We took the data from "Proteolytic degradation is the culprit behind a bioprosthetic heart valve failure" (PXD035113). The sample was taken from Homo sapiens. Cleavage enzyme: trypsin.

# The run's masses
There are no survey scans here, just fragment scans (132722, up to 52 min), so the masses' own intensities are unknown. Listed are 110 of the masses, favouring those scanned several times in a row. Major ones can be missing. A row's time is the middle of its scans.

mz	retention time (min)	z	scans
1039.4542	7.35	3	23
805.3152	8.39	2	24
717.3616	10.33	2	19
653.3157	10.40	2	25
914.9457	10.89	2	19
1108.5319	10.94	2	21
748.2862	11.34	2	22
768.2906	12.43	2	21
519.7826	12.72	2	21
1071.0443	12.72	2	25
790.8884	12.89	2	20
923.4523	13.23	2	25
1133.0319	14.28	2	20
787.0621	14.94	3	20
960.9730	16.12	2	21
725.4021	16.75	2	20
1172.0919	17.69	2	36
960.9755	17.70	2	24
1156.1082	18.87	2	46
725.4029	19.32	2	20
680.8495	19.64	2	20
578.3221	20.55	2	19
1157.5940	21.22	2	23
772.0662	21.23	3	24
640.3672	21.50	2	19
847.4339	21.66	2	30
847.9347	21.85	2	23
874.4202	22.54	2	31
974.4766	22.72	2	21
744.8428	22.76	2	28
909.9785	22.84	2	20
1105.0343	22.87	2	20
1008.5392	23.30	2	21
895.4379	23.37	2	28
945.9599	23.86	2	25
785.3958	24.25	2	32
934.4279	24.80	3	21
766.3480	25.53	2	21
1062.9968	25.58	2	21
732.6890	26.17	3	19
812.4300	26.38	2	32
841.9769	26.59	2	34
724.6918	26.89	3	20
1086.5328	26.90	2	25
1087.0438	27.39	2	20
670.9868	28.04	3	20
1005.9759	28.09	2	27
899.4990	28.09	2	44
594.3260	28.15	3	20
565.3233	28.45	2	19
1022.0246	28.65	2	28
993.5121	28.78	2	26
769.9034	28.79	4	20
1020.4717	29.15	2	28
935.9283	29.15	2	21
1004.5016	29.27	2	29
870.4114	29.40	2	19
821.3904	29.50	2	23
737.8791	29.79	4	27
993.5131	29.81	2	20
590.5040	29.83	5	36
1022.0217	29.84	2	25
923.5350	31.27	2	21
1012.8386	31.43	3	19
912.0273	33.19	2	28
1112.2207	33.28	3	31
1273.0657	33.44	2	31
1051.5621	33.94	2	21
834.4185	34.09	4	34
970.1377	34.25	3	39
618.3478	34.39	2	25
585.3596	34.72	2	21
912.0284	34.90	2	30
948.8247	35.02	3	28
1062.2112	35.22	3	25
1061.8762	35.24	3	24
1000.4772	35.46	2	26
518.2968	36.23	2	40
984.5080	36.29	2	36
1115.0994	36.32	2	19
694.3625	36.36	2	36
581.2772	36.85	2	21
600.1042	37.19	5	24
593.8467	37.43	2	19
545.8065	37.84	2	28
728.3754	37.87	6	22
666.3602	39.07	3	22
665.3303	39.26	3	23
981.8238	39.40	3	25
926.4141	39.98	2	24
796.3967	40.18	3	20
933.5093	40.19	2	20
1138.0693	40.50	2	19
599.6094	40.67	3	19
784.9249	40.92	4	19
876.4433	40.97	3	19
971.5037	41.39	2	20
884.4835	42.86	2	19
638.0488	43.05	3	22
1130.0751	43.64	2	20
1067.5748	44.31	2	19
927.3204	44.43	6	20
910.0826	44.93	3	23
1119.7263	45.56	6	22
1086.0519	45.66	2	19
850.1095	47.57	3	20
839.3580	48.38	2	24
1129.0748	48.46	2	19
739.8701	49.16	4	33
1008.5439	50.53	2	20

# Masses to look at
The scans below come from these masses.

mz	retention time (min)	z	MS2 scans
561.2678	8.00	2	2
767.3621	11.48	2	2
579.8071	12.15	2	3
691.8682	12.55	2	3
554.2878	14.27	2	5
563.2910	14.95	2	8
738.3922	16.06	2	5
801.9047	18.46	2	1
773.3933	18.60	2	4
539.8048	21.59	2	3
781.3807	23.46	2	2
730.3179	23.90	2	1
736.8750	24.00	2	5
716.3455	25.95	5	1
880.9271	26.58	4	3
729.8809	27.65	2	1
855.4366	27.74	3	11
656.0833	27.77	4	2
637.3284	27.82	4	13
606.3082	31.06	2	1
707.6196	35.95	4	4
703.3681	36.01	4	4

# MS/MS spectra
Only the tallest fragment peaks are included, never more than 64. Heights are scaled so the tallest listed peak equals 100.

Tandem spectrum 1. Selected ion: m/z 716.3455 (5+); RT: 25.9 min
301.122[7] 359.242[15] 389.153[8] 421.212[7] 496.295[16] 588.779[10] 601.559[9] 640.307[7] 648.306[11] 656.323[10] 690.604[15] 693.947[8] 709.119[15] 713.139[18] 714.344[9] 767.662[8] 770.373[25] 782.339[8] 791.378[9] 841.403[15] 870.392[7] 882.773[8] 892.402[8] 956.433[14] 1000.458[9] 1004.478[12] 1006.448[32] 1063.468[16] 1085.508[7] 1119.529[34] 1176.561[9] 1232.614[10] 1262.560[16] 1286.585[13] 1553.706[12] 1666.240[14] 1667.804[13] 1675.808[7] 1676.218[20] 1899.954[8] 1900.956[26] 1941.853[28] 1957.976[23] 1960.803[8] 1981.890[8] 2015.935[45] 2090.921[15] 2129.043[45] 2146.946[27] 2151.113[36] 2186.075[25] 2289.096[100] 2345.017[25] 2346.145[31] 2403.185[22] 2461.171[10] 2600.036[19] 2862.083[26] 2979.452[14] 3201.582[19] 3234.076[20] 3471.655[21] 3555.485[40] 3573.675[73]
Peptide: NLNEKDYE(+57.02)LLC(+57.02)LDGTRKPVEEYANC(+57.02)HLAR, 20%; or NLNEKDYELLC(+57.02)LDGTRK(+57.02)PVEEYANC(+57.02)HLAR, 10%
The peaks do not settle the modification site.
What each peak is (first sequence): y3 359.242, y4 496.295, y5 656.323, y6 770.373, y7 841.403, y7++ 421.212, y8 1004.478, y10 1262.560, y16 1900.956, y17 2015.935, y18 2129.043, y19 2289.096, y24 2979.452, y27++ 1675.808, b6 714.344, b8 1063.468, b9 1176.561, b9++ 588.779, int(C(+57.02)LD) 389.153

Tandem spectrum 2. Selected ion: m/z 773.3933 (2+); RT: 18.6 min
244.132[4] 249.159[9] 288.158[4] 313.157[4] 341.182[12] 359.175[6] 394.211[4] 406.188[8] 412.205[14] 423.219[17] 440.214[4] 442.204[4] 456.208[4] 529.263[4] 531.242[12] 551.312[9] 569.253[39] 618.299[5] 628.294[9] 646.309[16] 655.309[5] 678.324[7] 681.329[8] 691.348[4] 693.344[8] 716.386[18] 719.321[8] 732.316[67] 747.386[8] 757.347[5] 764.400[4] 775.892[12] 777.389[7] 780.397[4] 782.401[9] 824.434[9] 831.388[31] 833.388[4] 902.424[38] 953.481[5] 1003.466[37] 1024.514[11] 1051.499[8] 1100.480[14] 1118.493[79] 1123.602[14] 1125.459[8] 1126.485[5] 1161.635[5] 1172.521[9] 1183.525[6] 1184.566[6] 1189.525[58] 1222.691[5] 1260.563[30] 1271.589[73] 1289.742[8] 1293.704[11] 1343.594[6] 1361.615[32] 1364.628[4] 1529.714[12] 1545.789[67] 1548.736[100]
Peptide: DHAVDLIQKGYMR, 45%
What each peak is: y6 782.401, y9 1123.602, y11 1293.704, b7 764.400, precursor 1545.789

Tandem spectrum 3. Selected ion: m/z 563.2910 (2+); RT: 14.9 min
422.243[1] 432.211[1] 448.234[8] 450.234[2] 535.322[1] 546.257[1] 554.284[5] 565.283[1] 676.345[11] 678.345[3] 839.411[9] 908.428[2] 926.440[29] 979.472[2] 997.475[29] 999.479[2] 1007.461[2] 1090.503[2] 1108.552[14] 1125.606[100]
Peptide: KASYLDC(+57.02)IR, 99%
What each peak is: y3 448.234, y5 676.345, y6 839.411, y7 926.440, y8 997.475, b4 450.234, b6 678.345, y7-H2O 908.428, y8-H2O 979.472, a4 422.243, precursor-H2O++ 554.284

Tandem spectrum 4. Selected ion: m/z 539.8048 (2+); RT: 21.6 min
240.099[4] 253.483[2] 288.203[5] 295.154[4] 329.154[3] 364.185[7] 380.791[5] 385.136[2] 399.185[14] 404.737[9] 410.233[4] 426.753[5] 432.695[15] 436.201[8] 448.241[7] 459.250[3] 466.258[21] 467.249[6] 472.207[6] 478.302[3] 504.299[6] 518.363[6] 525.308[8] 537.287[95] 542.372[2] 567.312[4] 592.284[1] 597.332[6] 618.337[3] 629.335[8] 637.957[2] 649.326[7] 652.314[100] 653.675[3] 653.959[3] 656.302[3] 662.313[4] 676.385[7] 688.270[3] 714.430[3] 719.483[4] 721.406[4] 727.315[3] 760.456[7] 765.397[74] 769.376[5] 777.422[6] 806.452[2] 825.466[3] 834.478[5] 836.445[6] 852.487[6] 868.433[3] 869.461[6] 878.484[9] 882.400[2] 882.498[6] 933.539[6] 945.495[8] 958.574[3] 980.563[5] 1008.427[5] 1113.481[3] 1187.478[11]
Peptide: VTIIDAPGHR, 99%
What each peak is: y5 537.287, y6 652.314, y7 765.397, y8 878.484, y2-NH3 295.154, y4-H2O 448.241

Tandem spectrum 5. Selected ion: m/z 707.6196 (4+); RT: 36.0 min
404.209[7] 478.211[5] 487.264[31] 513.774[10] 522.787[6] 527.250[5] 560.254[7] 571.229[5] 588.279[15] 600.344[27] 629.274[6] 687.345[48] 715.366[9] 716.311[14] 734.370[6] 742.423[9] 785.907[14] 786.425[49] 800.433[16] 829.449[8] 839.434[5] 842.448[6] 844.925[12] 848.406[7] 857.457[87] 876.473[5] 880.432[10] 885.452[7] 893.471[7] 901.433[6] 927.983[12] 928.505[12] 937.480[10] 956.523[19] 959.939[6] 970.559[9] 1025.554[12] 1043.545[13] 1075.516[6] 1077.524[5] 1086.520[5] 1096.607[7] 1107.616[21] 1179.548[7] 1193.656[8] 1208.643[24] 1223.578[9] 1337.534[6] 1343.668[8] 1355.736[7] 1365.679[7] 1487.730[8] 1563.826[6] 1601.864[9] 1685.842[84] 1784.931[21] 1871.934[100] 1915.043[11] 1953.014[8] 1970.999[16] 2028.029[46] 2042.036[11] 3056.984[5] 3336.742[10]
Peptide: KLGC(+57.02)EVLGVSVDSQFTHLAWINTPR, 99%
What each peak is: y4 487.264, y5 600.344, y6 786.425, y8 970.559, y9 1107.616, y10 1208.643, y11 1355.736, y13++ 785.907, y14 1685.842, y15 1784.931, y16 1871.934, y18 2028.029, b5 588.279, b6 687.345, b7 800.433, b8 857.457, b9 956.523, b10 1043.545, b18 1970.999, b19 2042.036, b8-H2O 839.434, b10-H2O 1025.554, b10-NH3++ 513.774, b18-H2O 1953.014

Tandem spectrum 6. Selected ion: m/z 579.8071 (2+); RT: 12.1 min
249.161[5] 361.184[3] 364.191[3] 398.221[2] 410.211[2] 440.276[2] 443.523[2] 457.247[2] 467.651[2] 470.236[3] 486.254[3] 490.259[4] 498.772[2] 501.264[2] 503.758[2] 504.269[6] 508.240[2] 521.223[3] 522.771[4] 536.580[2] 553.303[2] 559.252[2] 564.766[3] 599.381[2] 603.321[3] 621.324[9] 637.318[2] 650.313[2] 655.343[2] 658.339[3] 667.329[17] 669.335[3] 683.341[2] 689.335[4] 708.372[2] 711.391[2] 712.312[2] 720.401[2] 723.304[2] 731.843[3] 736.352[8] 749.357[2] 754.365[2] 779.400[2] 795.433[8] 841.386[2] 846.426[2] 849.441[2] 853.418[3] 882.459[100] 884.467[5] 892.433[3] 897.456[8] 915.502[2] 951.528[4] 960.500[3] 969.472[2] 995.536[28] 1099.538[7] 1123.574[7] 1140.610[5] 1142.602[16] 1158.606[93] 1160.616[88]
Peptide: YISKYELDK, 99%
What each peak is: y4 504.269, y5 667.329, y6 795.433, y6++ 398.221, y7 882.459, y8 995.536, b3 364.191, b5 655.343, b7 897.456, y4-H2O 486.254, y5-NH3 650.313, a2 249.161, precursor 1158.606, int(SKYE) 508.240, int(YELD) 521.223

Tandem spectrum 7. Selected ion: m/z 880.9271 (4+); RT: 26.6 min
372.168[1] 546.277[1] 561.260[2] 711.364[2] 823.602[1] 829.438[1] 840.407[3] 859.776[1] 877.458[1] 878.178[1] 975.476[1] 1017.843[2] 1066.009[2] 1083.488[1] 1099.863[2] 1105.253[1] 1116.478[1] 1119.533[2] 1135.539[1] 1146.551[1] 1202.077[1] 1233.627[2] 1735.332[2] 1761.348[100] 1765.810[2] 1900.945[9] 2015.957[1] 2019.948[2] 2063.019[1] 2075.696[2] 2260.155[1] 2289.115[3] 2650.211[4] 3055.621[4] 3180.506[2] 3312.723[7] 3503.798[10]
Peptide: NLNEKDYELLC(+57.02)LDGTRKPVEEYANC(+57.02)HLAR, 60%
What each peak is: y16 1900.945, y17 2015.957, b9 1119.533, b17 2063.019, y9-NH3 1116.478

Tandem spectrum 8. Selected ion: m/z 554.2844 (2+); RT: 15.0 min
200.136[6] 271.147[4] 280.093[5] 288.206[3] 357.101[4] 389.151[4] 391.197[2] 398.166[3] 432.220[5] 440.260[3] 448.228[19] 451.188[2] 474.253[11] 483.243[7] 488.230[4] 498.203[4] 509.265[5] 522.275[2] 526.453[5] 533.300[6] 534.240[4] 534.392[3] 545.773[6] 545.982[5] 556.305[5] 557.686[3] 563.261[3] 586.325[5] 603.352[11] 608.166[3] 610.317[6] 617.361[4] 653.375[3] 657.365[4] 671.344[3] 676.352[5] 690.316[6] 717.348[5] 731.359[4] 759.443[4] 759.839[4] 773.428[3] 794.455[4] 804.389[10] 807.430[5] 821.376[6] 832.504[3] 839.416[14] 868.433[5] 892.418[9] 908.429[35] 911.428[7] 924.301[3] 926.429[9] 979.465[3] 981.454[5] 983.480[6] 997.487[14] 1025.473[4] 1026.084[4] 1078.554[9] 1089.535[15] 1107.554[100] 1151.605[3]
Against scan 3, this peptide measures about 18.01 Da lighter. Recurring here: scan 3's y3, y5 and y6. Shifted by that mass: scan 3's b4 to 432.220, y7 to 908.429, y8 to 979.465.
Peptide: KAS(-18.01)YLDC(+57.02)IR, 75%
What each peak is: y2 288.206, y3 448.228, y4 563.261, y5 676.352, y6 839.416, y7 908.429, y8 979.465, b2 200.136, b4 432.220, precursor-NH3++ 545.773, precursor 1107.554, int(LDC(+57.02)) 389.151

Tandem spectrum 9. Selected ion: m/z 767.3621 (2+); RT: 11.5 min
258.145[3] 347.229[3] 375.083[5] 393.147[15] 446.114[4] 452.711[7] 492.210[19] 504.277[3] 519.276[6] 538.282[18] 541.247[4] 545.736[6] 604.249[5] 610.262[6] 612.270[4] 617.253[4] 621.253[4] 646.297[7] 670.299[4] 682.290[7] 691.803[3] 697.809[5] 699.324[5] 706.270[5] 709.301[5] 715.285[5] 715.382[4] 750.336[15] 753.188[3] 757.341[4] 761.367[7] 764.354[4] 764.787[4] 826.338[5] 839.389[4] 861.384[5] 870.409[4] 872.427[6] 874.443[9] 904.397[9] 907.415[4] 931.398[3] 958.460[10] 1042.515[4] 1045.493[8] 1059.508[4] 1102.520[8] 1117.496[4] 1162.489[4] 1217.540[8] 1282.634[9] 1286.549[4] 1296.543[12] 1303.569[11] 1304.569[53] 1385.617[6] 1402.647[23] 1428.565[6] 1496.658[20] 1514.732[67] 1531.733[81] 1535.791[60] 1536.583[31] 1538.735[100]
Peptide: MIN(+0.98)LSEPDTIDER, 35%
What each peak is: y12 1402.647, y12-NH3 1385.617

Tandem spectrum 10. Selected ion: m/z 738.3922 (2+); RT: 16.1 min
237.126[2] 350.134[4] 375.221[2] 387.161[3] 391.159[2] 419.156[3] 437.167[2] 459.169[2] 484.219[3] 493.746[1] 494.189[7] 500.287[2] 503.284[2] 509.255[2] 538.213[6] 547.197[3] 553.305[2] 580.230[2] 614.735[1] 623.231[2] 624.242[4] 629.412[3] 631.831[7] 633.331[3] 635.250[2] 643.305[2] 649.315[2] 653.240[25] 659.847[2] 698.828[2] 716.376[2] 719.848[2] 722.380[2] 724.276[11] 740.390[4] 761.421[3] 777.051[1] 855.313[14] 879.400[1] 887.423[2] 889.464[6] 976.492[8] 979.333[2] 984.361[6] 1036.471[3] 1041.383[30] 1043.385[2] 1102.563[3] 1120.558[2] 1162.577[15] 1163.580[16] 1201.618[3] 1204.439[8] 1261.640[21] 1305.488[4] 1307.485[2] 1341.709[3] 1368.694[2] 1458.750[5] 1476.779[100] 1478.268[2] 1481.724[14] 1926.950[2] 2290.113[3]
Peptide: TLVWSEKEQVEK, 90%
What each peak is: y3 375.221, y4 503.284, y7 889.464, y8 976.492, y9 1162.577, y10 1261.640, b4 500.287, y9 iso1 1163.580

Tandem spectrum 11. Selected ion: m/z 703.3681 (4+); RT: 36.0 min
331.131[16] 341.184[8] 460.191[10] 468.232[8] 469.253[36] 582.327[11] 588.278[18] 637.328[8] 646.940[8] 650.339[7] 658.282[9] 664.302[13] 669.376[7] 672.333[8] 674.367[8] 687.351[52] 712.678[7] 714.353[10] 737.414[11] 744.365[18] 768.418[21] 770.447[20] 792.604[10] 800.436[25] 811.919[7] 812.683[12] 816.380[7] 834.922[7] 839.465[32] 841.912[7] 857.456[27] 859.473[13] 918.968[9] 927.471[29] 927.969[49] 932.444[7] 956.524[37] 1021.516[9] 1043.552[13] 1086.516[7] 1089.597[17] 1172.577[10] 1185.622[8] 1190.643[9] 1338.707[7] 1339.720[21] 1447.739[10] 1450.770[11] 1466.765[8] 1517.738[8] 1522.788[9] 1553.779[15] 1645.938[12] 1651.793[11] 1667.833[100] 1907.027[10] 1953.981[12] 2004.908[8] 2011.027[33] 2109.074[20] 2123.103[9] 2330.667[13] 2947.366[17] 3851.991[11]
Peptide: KLGC(+57.02)EVLGVSVDSQ(-17.03)FTHLAWINTPR, 30%
What each peak is: y12 1466.765, y13 1553.779, y14++ 834.922, y16++ 927.969, y18 2011.027, b5 588.278, b6 687.351, b7 800.436, b8 857.456, b9 956.524, b10 1043.552, b18 1953.981, y4-H2O 469.253, y5-H2O 582.327, y6-H2O 768.418, y7-H2O 839.465, y9-H2O 1089.597, y10-H2O 1190.643, y11-NH3 1338.707, y14-NH3 1651.793, y16-H2O++ 918.968, int(LGC(+57.02)E) 460.191

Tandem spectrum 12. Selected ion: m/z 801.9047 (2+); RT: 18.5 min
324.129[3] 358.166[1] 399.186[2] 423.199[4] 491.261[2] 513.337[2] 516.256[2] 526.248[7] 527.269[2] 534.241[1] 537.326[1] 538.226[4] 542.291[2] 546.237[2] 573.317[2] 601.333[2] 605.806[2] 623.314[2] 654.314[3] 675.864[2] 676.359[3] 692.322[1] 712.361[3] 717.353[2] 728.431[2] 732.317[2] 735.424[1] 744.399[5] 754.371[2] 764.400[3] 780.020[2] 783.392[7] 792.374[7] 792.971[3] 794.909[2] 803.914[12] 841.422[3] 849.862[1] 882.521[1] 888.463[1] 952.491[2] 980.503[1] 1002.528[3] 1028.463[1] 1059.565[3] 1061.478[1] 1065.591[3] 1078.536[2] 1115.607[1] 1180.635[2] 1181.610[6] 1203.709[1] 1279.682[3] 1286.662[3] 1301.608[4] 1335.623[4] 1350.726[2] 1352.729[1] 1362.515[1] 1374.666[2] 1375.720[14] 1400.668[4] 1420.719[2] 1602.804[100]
Peptide: DHAVDLIQK(+57.02)GYMR, 55%; or DHAVDLIQKGYM(+57.02)R, 15%
The peaks do not settle the modification site.
What each peak is (first sequence): y4 526.248, y7 952.491, y8 1065.591, y9 1180.635, y10 1279.682, y11 1350.726, y11++ 675.864, y12++ 744.399, b3 324.129, b4 423.199, b5 538.226, b7 764.400, b9-H2O 1059.565, precursor 1602.804

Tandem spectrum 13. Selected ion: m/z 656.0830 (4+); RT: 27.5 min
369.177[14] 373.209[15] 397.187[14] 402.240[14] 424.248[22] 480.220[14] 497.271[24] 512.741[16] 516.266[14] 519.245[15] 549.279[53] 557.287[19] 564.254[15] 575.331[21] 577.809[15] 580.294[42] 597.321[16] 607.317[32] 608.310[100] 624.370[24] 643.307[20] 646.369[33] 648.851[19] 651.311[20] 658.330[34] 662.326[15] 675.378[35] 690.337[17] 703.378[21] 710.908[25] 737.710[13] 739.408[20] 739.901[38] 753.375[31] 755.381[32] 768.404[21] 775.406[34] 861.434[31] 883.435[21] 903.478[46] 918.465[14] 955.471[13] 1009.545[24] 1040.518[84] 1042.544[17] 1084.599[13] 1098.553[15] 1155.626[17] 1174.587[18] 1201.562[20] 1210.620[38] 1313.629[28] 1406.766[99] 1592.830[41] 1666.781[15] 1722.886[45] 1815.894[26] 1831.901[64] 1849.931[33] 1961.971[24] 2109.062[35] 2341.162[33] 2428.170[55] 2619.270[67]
Peptide: QKPDGVFQE(+57.02)DAPVIHQEMIGGLR, 25%; or QKPDGVFQEDAPVIH(+57.02)QEMIGGLR, 10%
The peaks do not settle the modification site.
What each peak is (first sequence): y4 402.240, y6 646.369, y7 775.406, y8 903.478, y9 1040.518, y12++ 675.378, y14++ 768.404, y15++ 861.434, y16 1849.931, b10 1201.562, y16-H2O 1831.901, y21-NH3++ 1174.587, b6-H2O 607.317, b6-NH3 608.310, b7-NH3 755.381, b8-NH3 883.435, int(PDGV) 369.177, int(PVIHQ) 575.331

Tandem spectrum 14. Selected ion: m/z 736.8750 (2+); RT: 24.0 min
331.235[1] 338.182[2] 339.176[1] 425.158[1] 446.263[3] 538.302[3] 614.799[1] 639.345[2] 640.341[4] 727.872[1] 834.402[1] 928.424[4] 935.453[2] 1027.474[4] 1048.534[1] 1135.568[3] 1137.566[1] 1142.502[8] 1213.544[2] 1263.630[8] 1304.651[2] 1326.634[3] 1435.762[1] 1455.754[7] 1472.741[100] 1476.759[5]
Peptide: none found

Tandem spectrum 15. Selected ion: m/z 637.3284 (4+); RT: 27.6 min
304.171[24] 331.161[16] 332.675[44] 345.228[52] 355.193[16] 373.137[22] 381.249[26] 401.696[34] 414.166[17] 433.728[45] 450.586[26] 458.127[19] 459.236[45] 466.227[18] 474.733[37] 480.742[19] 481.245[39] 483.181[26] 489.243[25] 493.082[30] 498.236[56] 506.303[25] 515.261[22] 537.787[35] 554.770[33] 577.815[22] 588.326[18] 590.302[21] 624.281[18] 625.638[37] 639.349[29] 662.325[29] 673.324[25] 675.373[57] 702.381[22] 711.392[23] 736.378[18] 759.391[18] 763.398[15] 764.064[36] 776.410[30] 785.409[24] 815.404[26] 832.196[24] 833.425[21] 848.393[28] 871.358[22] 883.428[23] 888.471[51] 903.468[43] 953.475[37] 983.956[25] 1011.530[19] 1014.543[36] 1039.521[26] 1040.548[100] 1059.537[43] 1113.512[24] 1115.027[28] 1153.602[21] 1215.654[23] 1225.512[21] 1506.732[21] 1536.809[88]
Peptide: none found

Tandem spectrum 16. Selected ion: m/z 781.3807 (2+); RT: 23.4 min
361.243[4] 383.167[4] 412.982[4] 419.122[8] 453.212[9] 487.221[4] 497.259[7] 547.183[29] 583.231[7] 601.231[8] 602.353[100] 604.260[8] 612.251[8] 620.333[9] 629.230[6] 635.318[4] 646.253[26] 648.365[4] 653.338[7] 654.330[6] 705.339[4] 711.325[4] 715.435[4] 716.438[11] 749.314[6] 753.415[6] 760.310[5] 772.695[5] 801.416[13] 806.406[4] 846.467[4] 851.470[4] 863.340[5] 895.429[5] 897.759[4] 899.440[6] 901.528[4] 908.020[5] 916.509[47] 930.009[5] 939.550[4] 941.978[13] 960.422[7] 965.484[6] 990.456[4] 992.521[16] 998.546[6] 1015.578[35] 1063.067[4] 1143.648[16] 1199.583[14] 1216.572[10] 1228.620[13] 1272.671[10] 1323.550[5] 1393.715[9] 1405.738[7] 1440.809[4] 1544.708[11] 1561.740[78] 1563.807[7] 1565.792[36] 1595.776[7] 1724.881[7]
Peptide: C(+57.02)EEQVNSLPGSITK, 99%
What each peak is: y3 361.243, y6 602.353, y7 715.435, y9 916.509, y10 1015.578, y11 1143.648, y12 1272.671, b3 419.122, b4 547.183, b5 646.253, b8 960.422, y10-NH3 998.546, b5-NH3 629.230

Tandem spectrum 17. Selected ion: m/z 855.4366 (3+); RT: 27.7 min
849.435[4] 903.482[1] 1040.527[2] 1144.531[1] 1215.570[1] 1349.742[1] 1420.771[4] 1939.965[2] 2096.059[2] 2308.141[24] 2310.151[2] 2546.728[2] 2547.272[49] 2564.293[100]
Peptide: QKPDGVFQEDAPVIHQEMIGGLR, 90%
What each peak is: y8 903.482, y9 1040.527, y12 1349.742, y13 1420.771, y17 1939.965, y19 2096.059, y21 2308.141, b10 1144.531, b11 1215.570, precursor-H2O+++ 849.435, precursor 2564.293

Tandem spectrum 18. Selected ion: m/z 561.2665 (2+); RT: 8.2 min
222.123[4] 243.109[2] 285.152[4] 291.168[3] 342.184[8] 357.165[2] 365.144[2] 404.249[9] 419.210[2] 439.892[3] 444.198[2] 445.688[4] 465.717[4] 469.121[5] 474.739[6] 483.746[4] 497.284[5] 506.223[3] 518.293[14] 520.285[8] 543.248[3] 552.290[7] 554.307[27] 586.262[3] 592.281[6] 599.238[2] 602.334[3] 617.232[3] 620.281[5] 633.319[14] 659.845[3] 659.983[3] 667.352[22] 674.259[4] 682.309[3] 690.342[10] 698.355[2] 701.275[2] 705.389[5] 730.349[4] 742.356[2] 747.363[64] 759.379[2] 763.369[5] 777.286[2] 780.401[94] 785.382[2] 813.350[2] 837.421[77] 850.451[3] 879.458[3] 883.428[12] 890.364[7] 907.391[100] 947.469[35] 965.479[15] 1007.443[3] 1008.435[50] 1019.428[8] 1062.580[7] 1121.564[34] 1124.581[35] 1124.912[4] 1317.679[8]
Peptide: ITC(+57.02)GGN(+0.98)NIGSK, 98%
What each peak is: y3 291.168, y4 404.249, y5 518.293, y6 633.319, y7 690.342, y8 747.363, y9 907.391, y10 1008.435, y9-NH3 890.364, y9-NH3++ 445.688, b8-H2O 813.350

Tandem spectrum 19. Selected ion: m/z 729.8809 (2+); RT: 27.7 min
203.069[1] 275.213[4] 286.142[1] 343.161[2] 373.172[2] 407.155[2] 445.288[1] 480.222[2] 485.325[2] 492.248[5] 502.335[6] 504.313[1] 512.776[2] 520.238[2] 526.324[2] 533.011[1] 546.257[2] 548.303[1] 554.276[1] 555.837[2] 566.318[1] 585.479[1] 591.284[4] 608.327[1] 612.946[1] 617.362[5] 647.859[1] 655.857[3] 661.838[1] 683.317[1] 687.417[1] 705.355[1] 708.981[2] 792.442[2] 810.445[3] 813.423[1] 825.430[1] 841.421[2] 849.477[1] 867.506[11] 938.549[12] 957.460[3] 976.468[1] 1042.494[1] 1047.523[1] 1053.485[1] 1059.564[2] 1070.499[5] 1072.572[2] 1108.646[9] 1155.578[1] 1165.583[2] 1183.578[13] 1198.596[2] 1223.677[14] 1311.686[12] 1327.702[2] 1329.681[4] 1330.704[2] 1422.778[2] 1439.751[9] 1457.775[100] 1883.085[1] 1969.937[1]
Peptide: VADTANEALEAAKR, 50%
What each peak is: y4 445.288, y6 687.417, y10 1072.572, b3 286.142

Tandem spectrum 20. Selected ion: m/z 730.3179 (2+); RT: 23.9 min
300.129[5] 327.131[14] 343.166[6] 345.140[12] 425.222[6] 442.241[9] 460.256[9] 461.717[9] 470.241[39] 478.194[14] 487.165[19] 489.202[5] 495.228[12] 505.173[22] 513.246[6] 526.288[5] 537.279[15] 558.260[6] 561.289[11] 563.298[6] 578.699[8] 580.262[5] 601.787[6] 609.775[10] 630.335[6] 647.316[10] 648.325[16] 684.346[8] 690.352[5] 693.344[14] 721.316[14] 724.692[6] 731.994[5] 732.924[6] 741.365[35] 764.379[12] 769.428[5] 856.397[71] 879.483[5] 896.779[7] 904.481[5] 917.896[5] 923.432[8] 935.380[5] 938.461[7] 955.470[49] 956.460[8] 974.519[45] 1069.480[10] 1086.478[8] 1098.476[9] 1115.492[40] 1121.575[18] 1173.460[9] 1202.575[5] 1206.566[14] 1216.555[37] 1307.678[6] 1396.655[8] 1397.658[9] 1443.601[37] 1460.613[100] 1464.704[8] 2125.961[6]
Peptide: N(+0.98)GATC(+57.02)VDGFNTFR, 98%
What each peak is: y4 537.279, y5 684.346, y6 741.365, y7 856.397, y8 955.470, y9 1115.492, y9++ 558.260, y10 1216.555, b4 345.140, b5 505.173, y9-NH3 1098.476, b4-H2O 327.131, b5-H2O 487.165, precursor-H2O++ 721.316

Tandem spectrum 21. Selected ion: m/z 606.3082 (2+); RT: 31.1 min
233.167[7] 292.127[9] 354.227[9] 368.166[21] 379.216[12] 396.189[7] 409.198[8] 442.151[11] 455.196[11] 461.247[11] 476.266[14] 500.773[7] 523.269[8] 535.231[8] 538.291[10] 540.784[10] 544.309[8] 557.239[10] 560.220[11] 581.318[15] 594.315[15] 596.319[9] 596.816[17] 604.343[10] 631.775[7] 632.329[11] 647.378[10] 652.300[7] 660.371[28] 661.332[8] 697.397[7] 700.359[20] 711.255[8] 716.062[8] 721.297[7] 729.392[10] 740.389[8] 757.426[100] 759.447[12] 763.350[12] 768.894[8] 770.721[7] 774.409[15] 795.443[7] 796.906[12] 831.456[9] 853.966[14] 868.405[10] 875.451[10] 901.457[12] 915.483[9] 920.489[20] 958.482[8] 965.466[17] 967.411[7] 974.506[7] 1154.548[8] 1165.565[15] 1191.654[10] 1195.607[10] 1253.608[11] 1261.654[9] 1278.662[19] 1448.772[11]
Peptide: SGFYPGSIEVR, 75%
What each peak is: y6 660.371, y7 757.426, y7++ 379.216, y8 920.489, b4 455.196

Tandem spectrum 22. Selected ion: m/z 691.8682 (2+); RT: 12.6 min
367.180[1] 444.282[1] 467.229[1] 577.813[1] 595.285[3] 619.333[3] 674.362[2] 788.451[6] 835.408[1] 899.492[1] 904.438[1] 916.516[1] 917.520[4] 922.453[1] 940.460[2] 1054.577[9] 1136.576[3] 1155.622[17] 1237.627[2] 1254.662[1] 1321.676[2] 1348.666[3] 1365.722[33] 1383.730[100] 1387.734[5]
Peptide: EVTHQGLSSPVTK, 90%
What each peak is: y4 444.282, y8 788.451, y9 916.516, y11++ 577.813, b4 467.229, b5 595.285, y9-NH3 899.492, b8-NH3 835.408

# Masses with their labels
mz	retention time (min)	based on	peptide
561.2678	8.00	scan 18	ITC(+57.02)GGN(+0.98)NIGSK
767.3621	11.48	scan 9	MIN(+0.98)LSEPDTIDER (only a guess)
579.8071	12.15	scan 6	YISKYELDK
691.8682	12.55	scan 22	EVTHQGLSSPVTK
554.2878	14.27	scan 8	KAS(-18.01)YLDC(+57.02)IR (uncertain)
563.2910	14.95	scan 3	KASYLDC(+57.02)IR
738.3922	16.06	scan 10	TLVWSEKEQVEK
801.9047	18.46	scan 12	DHAVDLIQK(+57.02)GYMR (uncertain)
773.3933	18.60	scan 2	DHAVDLIQKGYMR (only a guess)
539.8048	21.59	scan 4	VTIIDAPGHR
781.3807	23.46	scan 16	C(+57.02)EEQVNSLPGSITK
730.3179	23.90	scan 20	N(+0.98)GATC(+57.02)VDGFNTFR
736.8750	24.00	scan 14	not assigned
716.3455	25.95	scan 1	NLNEKDYE(+57.02)LLC(+57.02)LDGTRKPVEEYANC(+57.02)HLAR (only a guess)
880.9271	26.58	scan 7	NLNEKDYELLC(+57.02)LDGTRKPVEEYANC(+57.02)HLAR (uncertain)
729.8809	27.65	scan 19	VADTANEALEAAKR (uncertain)
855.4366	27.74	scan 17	QKPDGVFQEDAPVIHQEMIGGLR
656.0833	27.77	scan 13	QKPDGVFQE(+57.02)DAPVIHQEMIGGLR (only a guess)
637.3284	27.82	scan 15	not assigned
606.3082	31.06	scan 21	SGFYPGSIEVR (uncertain)
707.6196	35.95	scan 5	KLGC(+57.02)EVLGVSVDSQFTHLAWINTPR
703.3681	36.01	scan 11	KLGC(+57.02)EVLGVSVDSQ(-17.03)FTHLAWINTPR (only a guess)